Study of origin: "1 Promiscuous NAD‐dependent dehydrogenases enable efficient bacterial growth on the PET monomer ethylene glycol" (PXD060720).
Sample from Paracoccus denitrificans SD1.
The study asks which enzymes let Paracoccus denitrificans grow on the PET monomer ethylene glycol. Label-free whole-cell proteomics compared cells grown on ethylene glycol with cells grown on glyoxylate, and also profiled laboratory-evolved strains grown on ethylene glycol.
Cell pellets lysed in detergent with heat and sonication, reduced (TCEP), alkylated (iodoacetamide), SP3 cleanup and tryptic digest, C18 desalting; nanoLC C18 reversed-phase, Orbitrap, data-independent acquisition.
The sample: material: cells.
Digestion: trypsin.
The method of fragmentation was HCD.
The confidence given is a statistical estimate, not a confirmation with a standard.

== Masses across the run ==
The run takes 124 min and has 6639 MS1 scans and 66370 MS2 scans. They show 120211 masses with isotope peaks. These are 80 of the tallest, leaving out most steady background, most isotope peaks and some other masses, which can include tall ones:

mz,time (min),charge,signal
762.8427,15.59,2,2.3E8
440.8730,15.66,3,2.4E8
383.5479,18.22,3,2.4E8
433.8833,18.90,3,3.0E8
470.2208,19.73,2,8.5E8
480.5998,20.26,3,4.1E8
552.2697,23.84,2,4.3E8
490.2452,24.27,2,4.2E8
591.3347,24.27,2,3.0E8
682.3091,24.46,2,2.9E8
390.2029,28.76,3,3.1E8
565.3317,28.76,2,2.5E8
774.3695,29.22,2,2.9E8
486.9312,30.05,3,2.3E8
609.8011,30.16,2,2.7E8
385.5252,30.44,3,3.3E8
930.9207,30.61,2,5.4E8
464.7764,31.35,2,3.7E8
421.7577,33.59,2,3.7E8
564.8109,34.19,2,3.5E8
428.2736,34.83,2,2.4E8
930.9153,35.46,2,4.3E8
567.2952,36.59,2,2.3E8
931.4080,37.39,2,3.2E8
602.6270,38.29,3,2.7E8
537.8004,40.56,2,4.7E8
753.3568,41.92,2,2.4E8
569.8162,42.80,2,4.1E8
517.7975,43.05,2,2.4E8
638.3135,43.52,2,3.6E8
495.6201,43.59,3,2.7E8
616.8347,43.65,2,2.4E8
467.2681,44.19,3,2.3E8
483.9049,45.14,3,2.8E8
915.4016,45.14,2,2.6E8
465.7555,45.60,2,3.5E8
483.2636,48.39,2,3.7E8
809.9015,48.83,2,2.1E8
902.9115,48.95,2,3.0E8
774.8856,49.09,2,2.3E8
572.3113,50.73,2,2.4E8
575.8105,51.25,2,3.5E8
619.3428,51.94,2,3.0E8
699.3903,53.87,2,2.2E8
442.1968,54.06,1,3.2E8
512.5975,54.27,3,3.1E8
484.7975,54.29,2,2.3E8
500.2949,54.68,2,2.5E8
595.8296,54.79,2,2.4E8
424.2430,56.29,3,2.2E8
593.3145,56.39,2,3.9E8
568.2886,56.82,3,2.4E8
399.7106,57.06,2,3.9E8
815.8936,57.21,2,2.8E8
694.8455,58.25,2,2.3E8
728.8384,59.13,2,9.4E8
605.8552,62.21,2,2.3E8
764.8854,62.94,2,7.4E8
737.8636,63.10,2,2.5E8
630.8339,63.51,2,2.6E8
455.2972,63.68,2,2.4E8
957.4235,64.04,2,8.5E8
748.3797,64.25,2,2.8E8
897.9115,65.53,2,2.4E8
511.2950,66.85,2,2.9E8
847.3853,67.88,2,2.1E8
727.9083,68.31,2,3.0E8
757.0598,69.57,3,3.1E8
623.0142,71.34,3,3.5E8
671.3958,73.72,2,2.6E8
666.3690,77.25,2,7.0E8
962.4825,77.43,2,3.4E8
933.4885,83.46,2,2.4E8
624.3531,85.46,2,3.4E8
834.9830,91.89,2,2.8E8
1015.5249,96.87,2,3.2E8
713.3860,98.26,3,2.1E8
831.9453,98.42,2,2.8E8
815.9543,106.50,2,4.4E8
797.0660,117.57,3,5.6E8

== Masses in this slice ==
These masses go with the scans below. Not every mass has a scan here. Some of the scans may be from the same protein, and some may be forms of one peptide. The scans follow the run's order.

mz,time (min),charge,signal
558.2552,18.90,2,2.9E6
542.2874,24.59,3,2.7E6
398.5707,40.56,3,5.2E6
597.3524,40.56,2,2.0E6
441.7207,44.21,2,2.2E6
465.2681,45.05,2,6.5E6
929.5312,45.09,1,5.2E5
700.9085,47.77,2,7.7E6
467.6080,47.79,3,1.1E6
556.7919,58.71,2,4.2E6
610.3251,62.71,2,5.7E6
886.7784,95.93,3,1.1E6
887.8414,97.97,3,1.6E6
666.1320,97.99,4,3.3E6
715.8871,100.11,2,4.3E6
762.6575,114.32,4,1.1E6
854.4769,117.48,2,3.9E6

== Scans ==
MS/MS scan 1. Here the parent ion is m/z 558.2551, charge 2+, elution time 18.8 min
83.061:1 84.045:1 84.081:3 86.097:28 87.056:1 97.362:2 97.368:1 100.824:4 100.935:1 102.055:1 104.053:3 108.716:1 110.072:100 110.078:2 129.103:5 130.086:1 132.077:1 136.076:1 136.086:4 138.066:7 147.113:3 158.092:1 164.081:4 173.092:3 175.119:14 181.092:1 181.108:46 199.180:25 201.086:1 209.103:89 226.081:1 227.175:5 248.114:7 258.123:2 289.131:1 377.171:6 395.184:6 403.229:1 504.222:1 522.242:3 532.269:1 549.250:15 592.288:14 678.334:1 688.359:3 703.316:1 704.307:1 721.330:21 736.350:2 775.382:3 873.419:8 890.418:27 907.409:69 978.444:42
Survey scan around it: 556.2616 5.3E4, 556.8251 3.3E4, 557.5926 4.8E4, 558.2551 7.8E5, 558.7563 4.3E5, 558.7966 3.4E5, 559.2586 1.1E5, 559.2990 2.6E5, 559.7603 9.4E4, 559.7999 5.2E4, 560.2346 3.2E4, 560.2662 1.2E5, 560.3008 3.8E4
First choice: HAWEANTMR
Confidence: 99%
From: Glutamate synthase [NADPH] large chain (Pden_0488, A1AZA6)
Interpreted peaks:
y1: 175.12
y5: 592.29
y6: 721.33
y7: 907.41
y8: 978.44
b2: 209.10
b3: 395.18
y1-NH3: 158.09
y2-NH3: 289.13
y4-NH3: 504.22
y6-H2O: 703.32
y6-NH3: 704.31
b3-H2O: 377.17
a2: 181.11
precursor-H2O 2+: 549.25
EA-CO internal: 173.09
EA internal: 201.09
AW internal: 258.12
imm E-H2O: 84.05
imm N: 87.06
imm E: 102.06
imm M: 104.05
imm H: 110.07
Likely co-fragmented peptide: LIDSGVEQGAK/2 at m/z 558.80, with y1 147.11, b2 227.18, y4 403.23, y5 532.27, y7 688.36, y9 890.42

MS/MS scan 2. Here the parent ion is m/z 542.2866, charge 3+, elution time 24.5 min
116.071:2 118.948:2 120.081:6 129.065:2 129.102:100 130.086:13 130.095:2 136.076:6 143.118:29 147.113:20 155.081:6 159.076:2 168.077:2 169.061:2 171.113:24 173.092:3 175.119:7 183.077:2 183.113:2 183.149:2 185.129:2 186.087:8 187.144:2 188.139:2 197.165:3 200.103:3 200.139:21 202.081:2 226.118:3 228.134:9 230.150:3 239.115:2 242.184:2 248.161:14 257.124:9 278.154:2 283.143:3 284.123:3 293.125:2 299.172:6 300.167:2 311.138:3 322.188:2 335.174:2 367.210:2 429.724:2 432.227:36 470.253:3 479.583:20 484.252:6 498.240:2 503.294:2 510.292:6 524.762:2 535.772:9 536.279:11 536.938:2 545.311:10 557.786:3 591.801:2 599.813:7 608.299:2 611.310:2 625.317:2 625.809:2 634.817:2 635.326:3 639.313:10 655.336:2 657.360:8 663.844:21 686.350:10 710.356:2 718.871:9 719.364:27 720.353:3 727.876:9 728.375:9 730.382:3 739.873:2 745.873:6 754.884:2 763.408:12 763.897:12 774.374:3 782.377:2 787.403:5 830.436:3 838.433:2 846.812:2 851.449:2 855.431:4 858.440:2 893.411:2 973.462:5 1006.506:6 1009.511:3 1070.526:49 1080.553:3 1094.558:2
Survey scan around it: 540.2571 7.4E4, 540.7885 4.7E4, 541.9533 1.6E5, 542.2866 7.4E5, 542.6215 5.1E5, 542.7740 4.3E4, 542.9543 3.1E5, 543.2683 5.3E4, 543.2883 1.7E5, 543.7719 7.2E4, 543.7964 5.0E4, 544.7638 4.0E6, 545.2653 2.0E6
First choice: VAQGAKPGEGGQLPGMK
Confidence: 99%
From: Glutamate synthase [NADPH] large chain (Pden_0488, A1AZA6)
Interpreted peaks:
y1: 147.11
y2: 278.15
y3: 335.17
y4: 432.23
y5: 545.31
y7: 730.38
y8: 787.40
y10: 973.46
y11: 1070.53
y11 2+: 535.77
y12 2+: 599.81
y13 2+: 635.33
y14 2+: 663.84
y15 2+: 727.88
b2: 171.11
b3: 299.17
b9: 838.43
b12: 1080.55
b16 2+: 739.87
y1-H2O: 129.10
y1-NH3: 130.09
y14-NH3 2+: 655.34
y15-H2O 2+: 718.87
y15-NH3 2+: 719.36
y16-NH3 2+: 754.88
a2: 143.12
precursor-H2O 3+: 536.28
GA internal: 129.07
PG internal: 155.08
QG internal: 186.09
AQ internal: 200.10
AK internal: 200.14
AQG internal: 257.12
PGE internal: 284.12
y15 2+ 13C: 728.38

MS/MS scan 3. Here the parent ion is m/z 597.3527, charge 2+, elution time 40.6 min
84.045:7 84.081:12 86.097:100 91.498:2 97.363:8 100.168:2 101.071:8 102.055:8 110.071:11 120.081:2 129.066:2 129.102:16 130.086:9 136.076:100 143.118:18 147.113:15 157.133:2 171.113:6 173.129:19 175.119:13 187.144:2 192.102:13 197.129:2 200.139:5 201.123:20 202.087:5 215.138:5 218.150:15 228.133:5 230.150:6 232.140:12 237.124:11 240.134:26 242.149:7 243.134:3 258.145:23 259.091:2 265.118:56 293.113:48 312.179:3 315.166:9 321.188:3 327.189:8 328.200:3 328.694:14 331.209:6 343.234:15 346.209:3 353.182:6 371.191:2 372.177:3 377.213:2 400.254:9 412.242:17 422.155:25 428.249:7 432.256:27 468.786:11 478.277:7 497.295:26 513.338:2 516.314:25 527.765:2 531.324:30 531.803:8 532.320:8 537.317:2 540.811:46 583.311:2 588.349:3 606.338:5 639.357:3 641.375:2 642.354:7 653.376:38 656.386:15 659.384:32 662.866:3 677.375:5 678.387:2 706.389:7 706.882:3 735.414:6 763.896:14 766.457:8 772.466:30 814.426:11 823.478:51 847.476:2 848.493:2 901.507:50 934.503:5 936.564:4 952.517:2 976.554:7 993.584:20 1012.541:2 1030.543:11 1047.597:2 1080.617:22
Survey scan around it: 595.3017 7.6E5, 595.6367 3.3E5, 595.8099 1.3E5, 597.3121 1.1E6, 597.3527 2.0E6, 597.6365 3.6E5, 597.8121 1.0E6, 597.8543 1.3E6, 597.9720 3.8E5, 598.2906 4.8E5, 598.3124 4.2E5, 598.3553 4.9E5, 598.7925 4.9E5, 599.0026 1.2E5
First choice: ISGIGLHGLQAK
Confidence: 99%
From: Glutamate synthase [NADPH] large chain (Pden_0488, A1AZA6)
Interpreted peaks:
y1: 147.11
y2: 218.15
y3: 346.21
y5: 516.31
y6: 653.38
y6 2+: 327.19
y7: 766.46
y8: 823.48
y8 2+: 412.24
y9: 936.56
y9 2+: 468.79
y10: 993.58
y10 2+: 497.30
y11: 1080.62
y11 2+: 540.81
b2: 201.12
b3: 258.15
b5: 428.25
b7: 678.39
b8: 735.41
b9: 848.49
b10: 976.55
b11: 1047.60
y1-H2O: 129.10
y1-NH3: 130.09
y2-H2O: 200.14
y3-H2O: 328.20
y11-H2O 2+: 531.80
b3-H2O: 240.13
a2: 173.13
a3: 230.15
a5: 400.25
precursor-H2O 2+: 588.35
GI-CO internal: 143.12
GI internal: 171.11
GIG internal: 228.13
LQ internal: 242.15
SGIG internal: 315.17
imm Q-NH3: 84.05
imm K-NH3: 84.08
imm L/I: 86.10
imm Q: 101.07
imm H: 110.07
Likely co-fragmented peptide: YEELQVTVGR/2 at m/z 597.31, with y1 175.12, y2 232.14, b2 293.11, y3 331.21, b3 422.16, y4 432.26, y5 531.32, y6 659.38, y7 772.47, y8 901.51

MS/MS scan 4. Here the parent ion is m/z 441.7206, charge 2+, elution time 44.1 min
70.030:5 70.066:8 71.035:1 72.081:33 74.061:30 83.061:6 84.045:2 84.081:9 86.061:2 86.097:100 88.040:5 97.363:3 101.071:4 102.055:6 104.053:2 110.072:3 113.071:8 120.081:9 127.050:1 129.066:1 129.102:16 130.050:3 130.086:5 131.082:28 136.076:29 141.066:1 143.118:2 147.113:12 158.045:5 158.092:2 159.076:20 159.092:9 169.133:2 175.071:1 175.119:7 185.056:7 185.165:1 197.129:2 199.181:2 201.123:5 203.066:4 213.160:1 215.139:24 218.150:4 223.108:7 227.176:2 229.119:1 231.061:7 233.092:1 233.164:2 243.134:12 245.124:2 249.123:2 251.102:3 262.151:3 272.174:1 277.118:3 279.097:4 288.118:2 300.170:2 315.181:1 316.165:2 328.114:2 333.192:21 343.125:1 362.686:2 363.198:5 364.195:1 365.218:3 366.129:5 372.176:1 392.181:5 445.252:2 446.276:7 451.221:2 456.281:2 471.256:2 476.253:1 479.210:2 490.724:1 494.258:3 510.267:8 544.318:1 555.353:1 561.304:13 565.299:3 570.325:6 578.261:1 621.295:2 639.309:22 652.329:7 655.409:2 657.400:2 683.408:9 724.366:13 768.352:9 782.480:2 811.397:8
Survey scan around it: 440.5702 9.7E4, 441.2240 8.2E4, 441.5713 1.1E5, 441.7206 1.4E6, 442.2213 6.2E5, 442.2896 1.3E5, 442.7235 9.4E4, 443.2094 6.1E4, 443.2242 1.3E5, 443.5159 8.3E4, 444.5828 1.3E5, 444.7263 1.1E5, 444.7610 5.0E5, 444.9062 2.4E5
First choice: ASYDIWK
Confidence: 99%
From: Glutamate synthase [NADPH] large chain (Pden_0488, A1AZA6)
Interpreted peaks:
y1: 147.11
y2: 333.19
y3: 446.28
y4: 561.30
y5: 724.37
y5 2+: 362.69
y6: 811.40
b2: 159.08
y1-H2O: 129.10
y1-NH3: 130.09
y2-H2O: 315.18
y2-NH3: 316.17
b2-H2O: 141.07
a2: 131.08
DI-CO internal: 201.12
SY-CO internal: 223.11
DI internal: 229.12
SY-H2O internal: 233.09
SY internal: 251.10
IW-CO internal: 272.17
YD internal: 279.10
IW internal: 300.17
SYD internal: 366.13
YDI internal: 392.18
SYDI internal: 479.21
YDIW internal: 578.26
imm K-NH3: 84.08
imm L/I: 86.10
imm D: 88.04
imm Y: 136.08
imm W: 159.09

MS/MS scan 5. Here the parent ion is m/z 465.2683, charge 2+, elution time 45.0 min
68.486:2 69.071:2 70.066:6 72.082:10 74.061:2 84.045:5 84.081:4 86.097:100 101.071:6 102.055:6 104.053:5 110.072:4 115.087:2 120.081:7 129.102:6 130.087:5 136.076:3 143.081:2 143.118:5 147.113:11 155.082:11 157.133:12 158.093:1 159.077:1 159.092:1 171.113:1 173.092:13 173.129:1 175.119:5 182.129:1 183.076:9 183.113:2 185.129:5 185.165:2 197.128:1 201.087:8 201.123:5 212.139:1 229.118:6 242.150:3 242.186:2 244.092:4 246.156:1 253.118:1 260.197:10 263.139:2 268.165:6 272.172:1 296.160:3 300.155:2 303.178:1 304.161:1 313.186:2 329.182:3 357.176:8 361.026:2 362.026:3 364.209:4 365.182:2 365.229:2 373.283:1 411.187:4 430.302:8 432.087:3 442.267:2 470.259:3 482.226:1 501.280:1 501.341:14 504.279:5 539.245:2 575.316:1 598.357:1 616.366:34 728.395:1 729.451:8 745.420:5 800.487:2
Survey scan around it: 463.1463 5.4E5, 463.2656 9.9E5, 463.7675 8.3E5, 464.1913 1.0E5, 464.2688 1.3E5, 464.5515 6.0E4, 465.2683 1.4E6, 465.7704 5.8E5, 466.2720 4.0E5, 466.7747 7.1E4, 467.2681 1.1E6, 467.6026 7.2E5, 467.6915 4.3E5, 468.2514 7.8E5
First choice: EAIDAGLLK
Confidence: 99%
From: Glutamate synthase [NADPH] large chain (Pden_0488, A1AZA6)
Interpreted peaks:
y1: 147.11
y2: 260.20
y3: 373.28
y4: 430.30
y5: 501.34
y6: 616.37
y7: 729.45
y7 2+: 365.23
y8: 800.49
b2: 201.09
y1-H2O: 129.10
y1-NH3: 130.09
y2-H2O: 242.19
y6-H2O: 598.36
b2-H2O: 183.08
b3-H2O: 296.16
b4-H2O: 411.19
b5-H2O: 482.23
b6-H2O: 539.25
a1: 102.06
a2: 173.09
GL-CO internal: 143.12
AI-CO internal: 157.13
GL internal: 171.11
AI internal: 185.13
ID-CO internal: 201.12
ID internal: 229.12
AGL internal: 242.15
DAG internal: 244.09
AID internal: 300.16
IDAG internal: 357.18
imm E-H2O: 84.05
imm K-NH3: 84.08
imm L/I: 86.10

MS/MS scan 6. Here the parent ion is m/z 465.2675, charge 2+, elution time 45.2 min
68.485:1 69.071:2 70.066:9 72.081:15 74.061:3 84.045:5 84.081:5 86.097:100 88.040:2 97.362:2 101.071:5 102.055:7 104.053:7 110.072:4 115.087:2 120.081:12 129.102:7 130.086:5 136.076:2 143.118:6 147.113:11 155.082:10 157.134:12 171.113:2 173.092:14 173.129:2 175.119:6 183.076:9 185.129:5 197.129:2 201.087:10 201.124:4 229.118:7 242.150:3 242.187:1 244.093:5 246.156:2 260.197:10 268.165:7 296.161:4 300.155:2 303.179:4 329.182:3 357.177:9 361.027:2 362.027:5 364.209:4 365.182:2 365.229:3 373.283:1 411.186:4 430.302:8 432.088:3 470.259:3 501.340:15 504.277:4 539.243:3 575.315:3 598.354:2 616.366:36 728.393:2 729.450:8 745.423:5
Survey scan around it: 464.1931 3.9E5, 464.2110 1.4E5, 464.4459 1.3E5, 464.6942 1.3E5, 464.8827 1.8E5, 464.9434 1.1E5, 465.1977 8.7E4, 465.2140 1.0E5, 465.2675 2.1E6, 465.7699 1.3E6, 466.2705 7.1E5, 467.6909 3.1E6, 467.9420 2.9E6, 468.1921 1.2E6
Same precursor as scan 5 and at about the same time. Recurring here: that scan's y1, y2, y3, y4, y5, y6, y7 and y7 2+.
First choice: EAIDAGLLK
Confidence: 99%
From: Glutamate synthase [NADPH] large chain (Pden_0488, A1AZA6)
Interpreted peaks:
y1: 147.11
y2: 260.20
y3: 373.28
y4: 430.30
y5: 501.34
y6: 616.37
y7: 729.45
y7 2+: 365.23
b2: 201.09
y1-H2O: 129.10
y1-NH3: 130.09
y2-H2O: 242.19
y6-H2O: 598.35
b2-H2O: 183.08
b3-H2O: 296.16
b4-H2O: 411.19
b6-H2O: 539.24
a1: 102.06
a2: 173.09
GL-CO internal: 143.12
AI-CO internal: 157.13
GL internal: 171.11
AI internal: 185.13
ID-CO internal: 201.12
ID internal: 229.12
AGL internal: 242.15
DAG internal: 244.09
AID internal: 300.16
IDAG internal: 357.18
imm E-H2O: 84.05
imm K-NH3: 84.08
imm L/I: 86.10
imm D: 88.04

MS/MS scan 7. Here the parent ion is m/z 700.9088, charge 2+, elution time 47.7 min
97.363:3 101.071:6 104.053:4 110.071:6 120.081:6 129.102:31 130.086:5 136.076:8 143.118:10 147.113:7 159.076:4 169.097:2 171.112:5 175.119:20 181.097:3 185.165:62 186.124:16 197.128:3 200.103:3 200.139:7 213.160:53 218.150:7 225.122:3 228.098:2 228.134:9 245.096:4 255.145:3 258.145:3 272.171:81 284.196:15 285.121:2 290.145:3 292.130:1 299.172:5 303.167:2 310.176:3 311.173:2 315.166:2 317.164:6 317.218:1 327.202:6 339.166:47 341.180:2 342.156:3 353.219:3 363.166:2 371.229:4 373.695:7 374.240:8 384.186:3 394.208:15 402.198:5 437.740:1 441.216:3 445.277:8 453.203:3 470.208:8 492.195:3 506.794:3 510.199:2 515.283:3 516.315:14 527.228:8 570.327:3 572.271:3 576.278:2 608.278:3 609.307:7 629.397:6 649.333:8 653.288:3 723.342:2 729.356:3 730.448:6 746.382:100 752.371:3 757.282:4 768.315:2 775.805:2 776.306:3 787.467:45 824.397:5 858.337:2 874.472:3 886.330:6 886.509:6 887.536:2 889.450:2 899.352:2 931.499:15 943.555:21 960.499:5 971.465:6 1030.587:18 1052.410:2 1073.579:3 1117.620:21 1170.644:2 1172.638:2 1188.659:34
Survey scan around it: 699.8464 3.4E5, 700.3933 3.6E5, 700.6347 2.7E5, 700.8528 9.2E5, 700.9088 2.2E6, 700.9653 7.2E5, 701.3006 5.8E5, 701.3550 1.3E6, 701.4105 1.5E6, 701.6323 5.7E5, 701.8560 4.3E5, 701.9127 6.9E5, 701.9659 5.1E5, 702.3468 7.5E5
First choice: LVASSGVGTIAAGVAK
Confidence: 99%
From: Glutamate synthase [NADPH] large chain (Pden_0488, A1AZA6)
Interpreted peaks:
y1: 147.11
y2: 218.15
y3: 317.22
y4: 374.24
y5: 445.28
y6: 516.32
y7: 629.40
y8: 730.45
y9: 787.47
y11: 943.56
y12: 1030.59
y13: 1117.62
y14: 1188.66
b2: 213.16
b3: 284.20
b4: 371.23
b6: 515.28
y1-H2O: 129.10
y1-NH3: 130.09
y2-H2O: 200.14
y12-H2O 2+: 506.79
y14-H2O: 1170.64
b4-H2O: 353.22
a2: 185.17
AAG internal: 200.10
AGV internal: 228.13
VAS internal: 258.15
AAGV internal: 299.17
GVGT internal: 315.17

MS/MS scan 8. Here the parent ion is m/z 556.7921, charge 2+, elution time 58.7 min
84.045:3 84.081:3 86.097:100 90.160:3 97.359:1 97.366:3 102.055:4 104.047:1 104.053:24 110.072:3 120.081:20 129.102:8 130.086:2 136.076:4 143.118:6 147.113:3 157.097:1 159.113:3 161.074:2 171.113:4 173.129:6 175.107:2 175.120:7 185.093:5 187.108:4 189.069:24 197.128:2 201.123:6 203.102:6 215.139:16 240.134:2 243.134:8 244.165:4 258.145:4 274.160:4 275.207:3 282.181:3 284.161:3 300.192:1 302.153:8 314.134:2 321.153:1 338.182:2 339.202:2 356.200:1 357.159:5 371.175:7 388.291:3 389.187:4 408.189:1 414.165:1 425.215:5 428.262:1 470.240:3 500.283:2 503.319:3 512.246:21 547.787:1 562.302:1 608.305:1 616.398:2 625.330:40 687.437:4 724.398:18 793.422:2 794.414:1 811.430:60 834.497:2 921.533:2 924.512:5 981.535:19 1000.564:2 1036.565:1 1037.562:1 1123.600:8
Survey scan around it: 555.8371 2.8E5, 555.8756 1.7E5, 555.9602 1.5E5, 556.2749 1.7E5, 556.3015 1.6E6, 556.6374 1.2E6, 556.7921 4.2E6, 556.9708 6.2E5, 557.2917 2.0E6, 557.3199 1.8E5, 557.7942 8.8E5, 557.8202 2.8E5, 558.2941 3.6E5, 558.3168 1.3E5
First choice: MGISVLSSYR
Confidence: 99%
From: Glutamate synthase [NADPH] large chain (Pden_0488, A1AZA6)
Interpreted peaks:
y1: 175.12
y2: 338.18
y3: 425.22
y4: 512.25
y5: 625.33
y6: 724.40
y7: 811.43
y8: 924.51
y9: 981.54
b2: 189.07
b3: 302.15
b4: 389.19
y2-NH3: 321.15
y3-NH3: 408.19
y5-NH3: 608.31
y7-H2O: 793.42
b4-H2O: 371.18
b5-H2O: 470.24
a2: 161.07
a3: 274.16
precursor-H2O 2+: 547.79
GI-CO internal: 143.12
SV-CO internal: 159.11
GI internal: 171.11
IS-CO internal: 173.13
SV internal: 187.11
IS internal: 201.12
GIS-H2O internal: 240.13
GIS internal: 258.15
ISV-H2O internal: 282.18
ISV internal: 300.19
imm L/I: 86.10
imm M: 104.05
imm Y: 136.08

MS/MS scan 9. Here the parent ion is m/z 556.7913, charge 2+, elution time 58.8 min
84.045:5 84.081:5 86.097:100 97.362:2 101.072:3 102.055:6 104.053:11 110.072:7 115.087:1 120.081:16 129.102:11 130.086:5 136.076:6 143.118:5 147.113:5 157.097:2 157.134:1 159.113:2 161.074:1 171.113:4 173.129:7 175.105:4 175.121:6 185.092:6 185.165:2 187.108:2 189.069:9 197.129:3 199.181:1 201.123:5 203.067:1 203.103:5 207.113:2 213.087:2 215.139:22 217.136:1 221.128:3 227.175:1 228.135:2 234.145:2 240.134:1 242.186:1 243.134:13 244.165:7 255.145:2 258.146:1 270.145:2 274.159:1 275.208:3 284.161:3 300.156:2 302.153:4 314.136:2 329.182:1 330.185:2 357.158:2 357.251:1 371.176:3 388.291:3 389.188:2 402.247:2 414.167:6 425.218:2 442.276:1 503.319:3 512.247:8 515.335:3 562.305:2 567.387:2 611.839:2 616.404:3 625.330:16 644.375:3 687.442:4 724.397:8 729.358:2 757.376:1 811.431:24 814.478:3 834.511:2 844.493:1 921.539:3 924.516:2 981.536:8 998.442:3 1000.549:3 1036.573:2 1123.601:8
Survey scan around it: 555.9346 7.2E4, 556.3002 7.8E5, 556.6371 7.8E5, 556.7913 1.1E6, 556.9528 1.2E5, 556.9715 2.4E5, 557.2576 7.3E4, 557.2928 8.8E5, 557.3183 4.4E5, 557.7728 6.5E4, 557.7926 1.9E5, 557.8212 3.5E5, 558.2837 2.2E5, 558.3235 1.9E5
Same precursor as scan 8 and at about the same time. Shared peaks include that scan's y1, y3, y4, y5, y6, y7, y8 and y9.
First choice: MGISVLSSYR
Confidence: 99%
From: Glutamate synthase [NADPH] large chain (Pden_0488, A1AZA6)
Interpreted peaks:
y1: 175.12
y3: 425.22
y4: 512.25
y5: 625.33
y6: 724.40
y7: 811.43
y8: 924.52
y9: 981.54
b2: 189.07
b3: 302.15
b4: 389.19
b4-H2O: 371.18
a2: 161.07
a3: 274.16
GI-CO internal: 143.12
SV-CO internal: 159.11
GI internal: 171.11
IS-CO internal: 173.13
SV internal: 187.11
IS internal: 201.12
GIS-H2O internal: 240.13
GIS internal: 258.15
imm L/I: 86.10
imm M: 104.05
imm Y: 136.08

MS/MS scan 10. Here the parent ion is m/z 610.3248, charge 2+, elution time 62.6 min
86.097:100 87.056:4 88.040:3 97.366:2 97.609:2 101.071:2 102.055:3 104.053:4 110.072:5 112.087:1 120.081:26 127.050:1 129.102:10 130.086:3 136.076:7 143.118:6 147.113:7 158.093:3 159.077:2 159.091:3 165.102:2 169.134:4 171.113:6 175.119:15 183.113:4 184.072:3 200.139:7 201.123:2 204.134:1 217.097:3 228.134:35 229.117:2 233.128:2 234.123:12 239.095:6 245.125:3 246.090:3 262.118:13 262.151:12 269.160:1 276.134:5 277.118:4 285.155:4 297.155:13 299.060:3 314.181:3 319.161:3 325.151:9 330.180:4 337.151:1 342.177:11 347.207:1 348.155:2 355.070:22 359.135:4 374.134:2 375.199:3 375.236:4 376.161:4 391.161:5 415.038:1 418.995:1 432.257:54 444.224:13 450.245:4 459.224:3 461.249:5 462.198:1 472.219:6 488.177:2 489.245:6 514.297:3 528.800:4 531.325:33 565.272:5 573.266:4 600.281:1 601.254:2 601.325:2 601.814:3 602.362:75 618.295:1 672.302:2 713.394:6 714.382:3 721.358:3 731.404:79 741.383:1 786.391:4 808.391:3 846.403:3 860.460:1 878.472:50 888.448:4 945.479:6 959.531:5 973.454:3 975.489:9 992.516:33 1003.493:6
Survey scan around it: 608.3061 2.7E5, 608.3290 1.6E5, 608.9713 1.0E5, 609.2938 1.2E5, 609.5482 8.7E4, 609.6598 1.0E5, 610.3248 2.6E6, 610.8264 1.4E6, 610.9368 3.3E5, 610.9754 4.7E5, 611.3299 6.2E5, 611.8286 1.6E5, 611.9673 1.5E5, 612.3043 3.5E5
First choice: GGLNFEAVGLSR
Confidence: 99%
From: Glutamate synthase [NADPH] large chain (Pden_0488, A1AZA6)
Interpreted peaks:
y1: 175.12
y2: 262.15
y3: 375.24
y4: 432.26
y5: 531.33
y6: 602.36
y7: 731.40
y8: 878.47
y9: 992.52
b3: 228.13
b4: 342.18
b5: 489.25
y1-NH3: 158.09
y2-NH3: 245.13
y5-NH3: 514.30
y7-H2O: 713.39
y7-NH3: 714.38
y8-H2O: 860.46
y9-NH3: 975.49
b4-NH3: 325.15
b5-NH3: 472.22
b6-H2O: 600.28
b7-NH3: 672.30
a2: 87.06
a3: 200.14
a4: 314.18
a5: 461.25
precursor-H2O 2+: 601.33
precursor-NH3 2+: 601.81
GL-CO internal: 143.12
GL internal: 171.11
LS-H2O internal: 183.11
LS internal: 201.12
NF-CO internal: 234.12
NF internal: 262.12
FE internal: 277.12
GLN internal: 285.16
FEA internal: 348.16
NFE internal: 391.16
NFEA internal: 462.20
imm L/I: 86.10
imm E: 102.06
imm R-NH3: 112.09
imm F: 120.08

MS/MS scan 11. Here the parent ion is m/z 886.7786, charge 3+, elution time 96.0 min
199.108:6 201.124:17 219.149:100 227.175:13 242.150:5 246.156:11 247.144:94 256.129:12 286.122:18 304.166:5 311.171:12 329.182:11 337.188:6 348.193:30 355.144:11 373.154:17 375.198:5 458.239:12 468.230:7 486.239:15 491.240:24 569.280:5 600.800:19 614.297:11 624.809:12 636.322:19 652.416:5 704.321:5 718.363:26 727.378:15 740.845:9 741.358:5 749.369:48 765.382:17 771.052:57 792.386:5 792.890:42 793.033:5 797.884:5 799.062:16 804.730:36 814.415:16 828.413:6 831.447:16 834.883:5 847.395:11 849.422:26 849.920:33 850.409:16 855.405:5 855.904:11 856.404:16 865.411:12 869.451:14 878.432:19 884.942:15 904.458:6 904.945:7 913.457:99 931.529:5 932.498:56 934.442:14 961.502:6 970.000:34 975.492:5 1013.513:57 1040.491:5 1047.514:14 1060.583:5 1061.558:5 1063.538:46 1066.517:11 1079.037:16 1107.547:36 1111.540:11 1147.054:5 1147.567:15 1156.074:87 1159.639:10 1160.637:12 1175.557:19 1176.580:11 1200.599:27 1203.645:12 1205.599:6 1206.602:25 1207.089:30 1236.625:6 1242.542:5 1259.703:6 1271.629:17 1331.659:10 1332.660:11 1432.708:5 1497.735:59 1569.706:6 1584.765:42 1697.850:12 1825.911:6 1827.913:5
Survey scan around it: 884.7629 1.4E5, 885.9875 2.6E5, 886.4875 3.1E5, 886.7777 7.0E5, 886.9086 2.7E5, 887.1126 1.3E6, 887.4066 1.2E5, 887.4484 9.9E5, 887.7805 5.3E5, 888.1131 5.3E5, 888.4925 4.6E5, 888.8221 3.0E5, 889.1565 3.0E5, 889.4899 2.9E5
First choice: FVTPGMSLGALSPEAHMTLNIAMNR
Confidence: 99%
From: Glutamate synthase [NADPH] large chain (Pden_0488, A1AZA6)
Interpreted peaks:
y4: 491.24
y6: 718.36
y7: 831.45
y8: 932.50
y9: 1063.54
y10: 1200.60
y10 2+: 600.80
y11: 1271.63
y11 2+: 636.32
y13: 1497.74
y13 2+: 749.37
y14: 1584.77
y14 2+: 792.89
y15: 1697.85
y15 2+: 849.42
y16 2+: 884.94
y17: 1825.91
y17 2+: 913.46
y18 2+: 970.00
y19 2+: 1013.51
y20 2+: 1079.04
y21 2+: 1107.55
y22 2+: 1156.07
y22 3+: 771.05
y23 2+: 1206.60
y23 3+: 804.73
b2: 247.14
b3: 348.19
y8-NH3 2+: 458.24
y17-H2O 2+: 904.46
y17-NH3 2+: 904.95
y22-NH3 2+: 1147.57
b23-H2O 2+: 1176.58
a2: 219.15
TP internal: 199.11
VT internal: 201.12
LGA internal: 242.15
TPG internal: 256.13
PGM internal: 286.12
TLN-H2O internal: 311.17
TLN internal: 329.18
PGMS internal: 373.15
PGMSL internal: 486.24
y15 2+ 13C: 849.92

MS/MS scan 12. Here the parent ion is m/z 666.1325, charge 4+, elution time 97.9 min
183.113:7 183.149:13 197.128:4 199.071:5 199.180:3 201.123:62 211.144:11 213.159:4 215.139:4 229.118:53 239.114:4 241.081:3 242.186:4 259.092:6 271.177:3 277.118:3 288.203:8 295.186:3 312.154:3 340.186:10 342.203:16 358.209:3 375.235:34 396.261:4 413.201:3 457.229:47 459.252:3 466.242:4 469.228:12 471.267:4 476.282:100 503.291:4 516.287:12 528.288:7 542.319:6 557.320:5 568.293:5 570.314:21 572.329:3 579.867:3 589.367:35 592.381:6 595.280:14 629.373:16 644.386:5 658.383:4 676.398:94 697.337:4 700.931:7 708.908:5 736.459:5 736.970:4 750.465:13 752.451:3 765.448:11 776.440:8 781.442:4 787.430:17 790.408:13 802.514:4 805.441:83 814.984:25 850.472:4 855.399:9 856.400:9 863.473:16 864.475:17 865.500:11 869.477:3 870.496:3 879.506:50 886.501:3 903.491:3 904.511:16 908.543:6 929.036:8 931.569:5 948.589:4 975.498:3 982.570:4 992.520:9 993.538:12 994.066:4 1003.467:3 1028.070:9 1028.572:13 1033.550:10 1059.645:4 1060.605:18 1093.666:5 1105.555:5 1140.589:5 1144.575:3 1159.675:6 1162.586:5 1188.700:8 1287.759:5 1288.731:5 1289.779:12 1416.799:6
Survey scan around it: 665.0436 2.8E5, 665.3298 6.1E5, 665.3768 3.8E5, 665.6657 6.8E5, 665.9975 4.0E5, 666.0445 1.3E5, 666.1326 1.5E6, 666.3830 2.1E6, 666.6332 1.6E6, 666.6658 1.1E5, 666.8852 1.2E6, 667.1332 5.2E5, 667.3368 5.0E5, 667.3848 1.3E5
First choice: DLLDIKPLGKPVPIEEVESITSIR
Confidence: 99%
From: Glutamate synthase [NADPH] large chain (Pden_0488, A1AZA6)
Interpreted peaks:
y2: 288.20
y3: 375.24
y4: 476.28
y5: 589.37
y5 2+: 295.19
y6: 676.40
y7: 805.44
y8: 904.51
y9: 1033.55
y10: 1162.59
b2: 229.12
b3: 342.20
b4: 457.23
b5: 570.31
b8: 908.54
b10: 1093.67
b12: 1289.78
b14 2+: 750.47
b15 2+: 814.98
b16 2+: 879.51
b17 2+: 929.04
y2-NH3: 271.18
y3-NH3: 358.21
y4-NH3: 459.25
y6-H2O: 658.38
y7-H2O: 787.43
y8-H2O: 886.50
y10-H2O: 1144.58
b16-H2O 2+: 870.50
b19-H2O 2+: 1028.07
b19-NH3 2+: 1028.57
a2: 201.12
a5: 542.32
PL-CO internal: 183.15
PV internal: 197.13
PL internal: 211.14
IT internal: 215.14
EE-H2O internal: 241.08
IK internal: 242.19
EE internal: 259.09
PIE internal: 340.19
KPLG internal: 396.26
PIEE internal: 469.23
PLGKPV internal: 592.38
PIEEVE internal: 697.34

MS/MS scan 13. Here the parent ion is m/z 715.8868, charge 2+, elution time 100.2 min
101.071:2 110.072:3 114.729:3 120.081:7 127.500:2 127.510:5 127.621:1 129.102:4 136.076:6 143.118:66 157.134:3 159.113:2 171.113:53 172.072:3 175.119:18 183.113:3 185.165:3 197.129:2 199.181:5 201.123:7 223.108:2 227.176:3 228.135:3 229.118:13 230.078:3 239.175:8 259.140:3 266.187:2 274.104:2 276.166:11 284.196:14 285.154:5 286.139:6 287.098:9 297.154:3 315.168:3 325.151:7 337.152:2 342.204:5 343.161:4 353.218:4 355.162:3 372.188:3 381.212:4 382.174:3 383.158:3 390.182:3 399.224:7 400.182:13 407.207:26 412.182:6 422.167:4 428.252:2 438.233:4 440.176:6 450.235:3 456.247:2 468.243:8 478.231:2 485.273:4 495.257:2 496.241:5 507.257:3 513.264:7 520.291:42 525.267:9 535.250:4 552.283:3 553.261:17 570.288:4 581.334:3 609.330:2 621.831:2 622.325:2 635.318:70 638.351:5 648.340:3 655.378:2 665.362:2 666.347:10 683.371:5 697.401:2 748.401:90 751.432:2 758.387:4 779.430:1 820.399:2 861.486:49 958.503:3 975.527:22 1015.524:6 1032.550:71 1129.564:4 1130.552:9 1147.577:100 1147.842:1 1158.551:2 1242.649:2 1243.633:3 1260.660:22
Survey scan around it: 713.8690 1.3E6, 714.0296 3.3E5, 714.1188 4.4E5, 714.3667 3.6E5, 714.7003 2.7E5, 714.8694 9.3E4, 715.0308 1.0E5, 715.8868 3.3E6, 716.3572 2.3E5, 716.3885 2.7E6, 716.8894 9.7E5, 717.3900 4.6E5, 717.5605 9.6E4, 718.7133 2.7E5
First choice: GLLDGNLIDIMTR
Confidence: 99%
From: Glutamate synthase [NADPH] large chain (Pden_0488, A1AZA6)
Interpreted peaks:
y1: 175.12
y2: 276.17
y3: 407.21
y4: 520.29
y5: 635.32
y6: 748.40
y7: 861.49
y8: 975.53
y9: 1032.55
y10: 1147.58
y11: 1260.66
b2: 171.11
b3: 284.20
b4: 399.22
b5: 456.25
b6: 570.29
b7: 683.37
y2-NH3: 259.14
y3-NH3: 390.18
y8-NH3: 958.50
y9-NH3: 1015.52
y10-H2O: 1129.56
y10-NH3: 1130.55
y11-H2O: 1242.65
y11-NH3: 1243.63
y11-H2O 2+: 621.83
y11-NH3 2+: 622.33
b3-H2O: 266.19
b4-H2O: 381.21
b5-H2O: 438.23
b6-H2O: 552.28
b6-NH3: 553.26
b7-H2O: 665.36
b7-NH3: 666.35
b8-NH3: 779.43
a2: 143.12
a5: 428.25
a7: 655.38
GN internal: 172.07
LL-CO internal: 199.18
LD-CO internal: 201.12
LL internal: 227.18
NL internal: 228.14
LD internal: 229.12
GNL internal: 285.15
LDG internal: 286.14
DGN internal: 287.10
LLD internal: 342.20
LDGN internal: 400.18

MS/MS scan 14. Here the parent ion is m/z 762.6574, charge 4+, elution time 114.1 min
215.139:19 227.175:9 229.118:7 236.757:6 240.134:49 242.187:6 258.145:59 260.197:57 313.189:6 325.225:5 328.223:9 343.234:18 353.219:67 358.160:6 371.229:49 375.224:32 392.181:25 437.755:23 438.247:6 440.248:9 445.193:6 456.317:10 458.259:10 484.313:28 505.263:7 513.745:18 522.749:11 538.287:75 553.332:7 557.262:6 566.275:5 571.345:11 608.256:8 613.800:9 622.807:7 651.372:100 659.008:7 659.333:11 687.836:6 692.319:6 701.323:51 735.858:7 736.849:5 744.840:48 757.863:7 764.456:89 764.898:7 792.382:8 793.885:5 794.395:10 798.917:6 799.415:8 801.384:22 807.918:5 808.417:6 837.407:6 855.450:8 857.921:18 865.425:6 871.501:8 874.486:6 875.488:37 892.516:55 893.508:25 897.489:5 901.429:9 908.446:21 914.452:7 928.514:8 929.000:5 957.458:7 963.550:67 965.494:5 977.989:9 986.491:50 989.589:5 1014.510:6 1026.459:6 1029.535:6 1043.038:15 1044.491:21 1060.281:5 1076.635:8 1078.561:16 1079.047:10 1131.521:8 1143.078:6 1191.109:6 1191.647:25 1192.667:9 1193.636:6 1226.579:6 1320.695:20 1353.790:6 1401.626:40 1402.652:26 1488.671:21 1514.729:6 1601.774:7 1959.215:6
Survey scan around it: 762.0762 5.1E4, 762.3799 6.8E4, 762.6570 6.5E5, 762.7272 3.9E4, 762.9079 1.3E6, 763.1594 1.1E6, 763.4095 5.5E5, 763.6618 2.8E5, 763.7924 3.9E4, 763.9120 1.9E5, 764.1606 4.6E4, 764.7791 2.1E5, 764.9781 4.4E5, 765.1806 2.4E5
First choice: GVTLISPPPHHDIYSIEDLAQLIYDLK
Confidence: 99%
From: Glutamate synthase [NADPH] large chain (Pden_0488, A1AZA6)
Interpreted peaks:
y2: 260.20
y3: 375.22
y4: 538.29
y5: 651.37
y6: 764.46
y7: 892.52
y8: 963.55
y9: 1076.64
y11: 1320.70
b3: 258.15
b4: 371.23
b5: 484.31
b6: 571.35
b15 2+: 807.92
b18 2+: 986.49
b19 2+: 1043.04
b20 2+: 1078.56
y2-H2O: 242.19
y7-NH3: 875.49
y7-H2O 2+: 437.76
y7-NH3 2+: 438.25
b3-H2O: 240.13
b4-H2O: 353.22
b6-H2O: 553.33
b15-H2O 2+: 798.92
a4: 343.23
a5: 456.32
TL internal: 215.14
LI internal: 227.18
DI internal: 229.12
LAQ internal: 313.19
TLI internal: 328.22
IED internal: 358.16
DIY internal: 392.18
SIED internal: 445.19
LIYD internal: 505.26
b15-H2O 2+ 13C: 799.42
b15 2+ 13C: 808.42

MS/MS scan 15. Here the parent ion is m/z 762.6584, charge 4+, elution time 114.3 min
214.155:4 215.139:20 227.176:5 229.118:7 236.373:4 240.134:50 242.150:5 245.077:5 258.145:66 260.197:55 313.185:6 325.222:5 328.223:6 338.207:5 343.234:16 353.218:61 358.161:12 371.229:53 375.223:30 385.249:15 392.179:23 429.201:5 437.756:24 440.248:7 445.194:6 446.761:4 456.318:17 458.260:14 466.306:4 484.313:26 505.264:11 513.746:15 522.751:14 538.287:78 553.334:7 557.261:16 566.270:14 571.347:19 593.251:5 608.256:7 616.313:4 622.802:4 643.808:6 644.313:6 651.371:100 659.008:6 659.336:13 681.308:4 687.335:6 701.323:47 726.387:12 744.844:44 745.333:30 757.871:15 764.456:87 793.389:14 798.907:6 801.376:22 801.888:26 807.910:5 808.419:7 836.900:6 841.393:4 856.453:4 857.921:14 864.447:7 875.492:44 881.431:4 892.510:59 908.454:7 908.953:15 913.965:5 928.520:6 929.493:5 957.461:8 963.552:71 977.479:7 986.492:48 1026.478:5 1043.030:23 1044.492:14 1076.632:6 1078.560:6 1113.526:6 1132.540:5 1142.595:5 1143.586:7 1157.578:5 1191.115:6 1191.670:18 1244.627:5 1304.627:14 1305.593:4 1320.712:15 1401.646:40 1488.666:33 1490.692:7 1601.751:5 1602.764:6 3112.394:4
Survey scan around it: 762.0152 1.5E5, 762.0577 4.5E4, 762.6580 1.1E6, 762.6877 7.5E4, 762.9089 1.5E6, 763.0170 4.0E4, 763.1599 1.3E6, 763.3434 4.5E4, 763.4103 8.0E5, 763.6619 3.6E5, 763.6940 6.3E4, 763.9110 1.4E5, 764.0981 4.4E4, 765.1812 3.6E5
The same precursor as scan 14 and at about the same time. Shared peaks include scan 14's y3, y4, y5, y6, y7, y8, y9 and y11.
First choice: GVTLISPPPHHDIYSIEDLAQLIYDLK
Confidence: 99%
From: Glutamate synthase [NADPH] large chain (Pden_0488, A1AZA6)
Interpreted peaks:
y2: 260.20
y3: 375.22
y4: 538.29
y5: 651.37
y6: 764.46
y7: 892.51
y7 2+: 446.76
y8: 963.55
y9: 1076.63
y10: 1191.67
y11: 1320.71
b3: 258.15
b4: 371.23
b5: 484.31
b6: 571.35
b15 2+: 807.91
b16 2+: 864.45
b18 2+: 986.49
b19 2+: 1043.03
b20 2+: 1078.56
b21 2+: 1142.60
y7-NH3: 875.49
y7-H2O 2+: 437.76
b3-H2O: 240.13
b4-H2O: 353.22
b5-H2O: 466.31
b6-H2O: 553.33
b15-H2O 2+: 798.91
b18-H2O 2+: 977.48
a4: 343.23
a5: 456.32
QL-CO internal: 214.16
TL internal: 215.14
LI internal: 227.18
DI internal: 229.12
QL internal: 242.15
ED internal: 245.08
LAQ internal: 313.19
TLI internal: 328.22
IED internal: 358.16
DIY internal: 392.18
EDLA internal: 429.20
SIED internal: 445.19
LIYD internal: 505.26
PPPHHD internal: 681.31

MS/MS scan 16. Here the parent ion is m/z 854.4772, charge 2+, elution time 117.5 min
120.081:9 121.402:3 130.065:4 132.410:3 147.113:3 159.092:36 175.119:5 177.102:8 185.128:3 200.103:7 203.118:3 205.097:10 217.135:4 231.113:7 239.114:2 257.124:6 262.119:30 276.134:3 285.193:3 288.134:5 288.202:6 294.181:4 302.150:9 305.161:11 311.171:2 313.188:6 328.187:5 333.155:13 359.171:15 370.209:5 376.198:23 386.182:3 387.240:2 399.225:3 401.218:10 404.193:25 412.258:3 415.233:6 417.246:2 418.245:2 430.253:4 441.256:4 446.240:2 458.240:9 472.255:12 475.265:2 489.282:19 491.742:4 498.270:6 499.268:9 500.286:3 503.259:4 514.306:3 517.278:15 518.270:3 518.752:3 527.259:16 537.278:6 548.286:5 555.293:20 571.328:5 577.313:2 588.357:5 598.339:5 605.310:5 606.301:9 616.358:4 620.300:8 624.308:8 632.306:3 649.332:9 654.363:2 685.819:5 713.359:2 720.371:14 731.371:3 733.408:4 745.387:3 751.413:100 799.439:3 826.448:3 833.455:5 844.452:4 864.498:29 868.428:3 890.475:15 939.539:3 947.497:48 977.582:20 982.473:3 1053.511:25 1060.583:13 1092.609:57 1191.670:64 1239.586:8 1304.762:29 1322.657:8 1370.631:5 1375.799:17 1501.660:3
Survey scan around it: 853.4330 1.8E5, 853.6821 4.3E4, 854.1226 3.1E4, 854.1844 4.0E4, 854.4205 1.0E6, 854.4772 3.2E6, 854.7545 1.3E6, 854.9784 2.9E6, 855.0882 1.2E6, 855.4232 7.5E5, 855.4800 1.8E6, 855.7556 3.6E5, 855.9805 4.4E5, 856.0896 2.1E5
First choice: GFGAALVDLLPVGGFFK
Confidence: 99%
From: Glutamate synthase [NADPH] large chain (Pden_0488, A1AZA6)
Interpreted peaks:
y1: 147.11
y2: 294.18
y4: 498.27
y5: 555.29
y6: 654.36
y7: 751.41
y8: 864.50
y9: 977.58
y10: 1092.61
y11: 1191.67
y12: 1304.76
y13: 1375.80
b2: 205.10
b3: 262.12
b4: 333.16
b5: 404.19
b6: 517.28
b8: 731.37
b9: 844.45
b5-H2O: 386.18
b6-H2O: 499.27
b7-H2O: 598.34
b8-H2O: 713.36
b9-H2O: 826.45
b10-H2O: 939.54
a2: 177.10
a4: 305.16
a5: 376.20
a6: 489.28
AL internal: 185.13
GAA internal: 200.10
FGA internal: 276.13
PVGG internal: 311.17
GAAL internal: 313.19
LVD internal: 328.19
ALVD internal: 399.23
PVGGF internal: 458.24
PVGGFF internal: 605.31
imm F: 120.08
Likely co-fragmented peptide: HTGGAISPFNAWMMLGGLATMELR/3 at m/z 854.42, with y1 175.12, b2 239.11, y2 288.20, y3 417.25, b6 537.28, y4 548.29, b7 624.31, y5 649.33, y6 720.37, y7 833.46, b9 868.43, y8 890.48, y9 947.50, b10 982.47, b11 1053.51, y10 1060.58, b12 1239.59, y12 1322.66, b13 1370.63

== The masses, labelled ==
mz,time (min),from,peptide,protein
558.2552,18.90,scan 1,HAWEANTMR,Glutamate synthase [NADPH] large chain (A1AZA6)
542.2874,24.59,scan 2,VAQGAKPGEGGQLPGMK,Glutamate synthase [NADPH] large chain (A1AZA6)
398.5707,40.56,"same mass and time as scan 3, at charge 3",ISGIGLHGLQAK,Glutamate synthase [NADPH] large chain (A1AZA6)
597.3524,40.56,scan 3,ISGIGLHGLQAK,Glutamate synthase [NADPH] large chain (A1AZA6)
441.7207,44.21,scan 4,ASYDIWK,Glutamate synthase [NADPH] large chain (A1AZA6)
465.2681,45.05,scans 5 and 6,EAIDAGLLK,Glutamate synthase [NADPH] large chain (A1AZA6)
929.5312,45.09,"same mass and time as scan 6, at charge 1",EAIDAGLLK,Glutamate synthase [NADPH] large chain (A1AZA6)
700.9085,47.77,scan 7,LVASSGVGTIAAGVAK,Glutamate synthase [NADPH] large chain (A1AZA6)
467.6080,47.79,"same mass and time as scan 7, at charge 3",LVASSGVGTIAAGVAK,Glutamate synthase [NADPH] large chain (A1AZA6)
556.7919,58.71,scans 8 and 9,MGISVLSSYR,Glutamate synthase [NADPH] large chain (A1AZA6)
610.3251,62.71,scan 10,GGLNFEAVGLSR,Glutamate synthase [NADPH] large chain (A1AZA6)
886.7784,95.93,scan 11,FVTPGMSLGALSPEAHMTLNIAMNR,Glutamate synthase [NADPH] large chain (A1AZA6)
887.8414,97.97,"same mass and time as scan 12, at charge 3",DLLDIKPLGKPVPIEEVESITSIR,Glutamate synthase [NADPH] large chain (A1AZA6)
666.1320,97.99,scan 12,DLLDIKPLGKPVPIEEVESITSIR,Glutamate synthase [NADPH] large chain (A1AZA6)
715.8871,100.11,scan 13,GLLDGNLIDIMTR,Glutamate synthase [NADPH] large chain (A1AZA6)
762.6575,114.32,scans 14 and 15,GVTLISPPPHHDIYSIEDLAQLIYDLK,Glutamate synthase [NADPH] large chain (A1AZA6)
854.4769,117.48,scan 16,GFGAALVDLLPVGGFFK,Glutamate synthase [NADPH] large chain (A1AZA6)

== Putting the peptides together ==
- Scans 1, 2, 3, 4, 5, 6, 7, 8, 9, 10, 11, 12, 13, 14, 15 and 16: 13 peptides of Glutamate synthase [NADPH] large chain (Pden_0488, A1AZA6). These scans cover residues 715-727, 730-738, 743-764, 778-789, 797-813, 821-829, 838-844, 860-883, 886-910, 965-981, 995-1021 and 1033-1048 of its 1516 residues.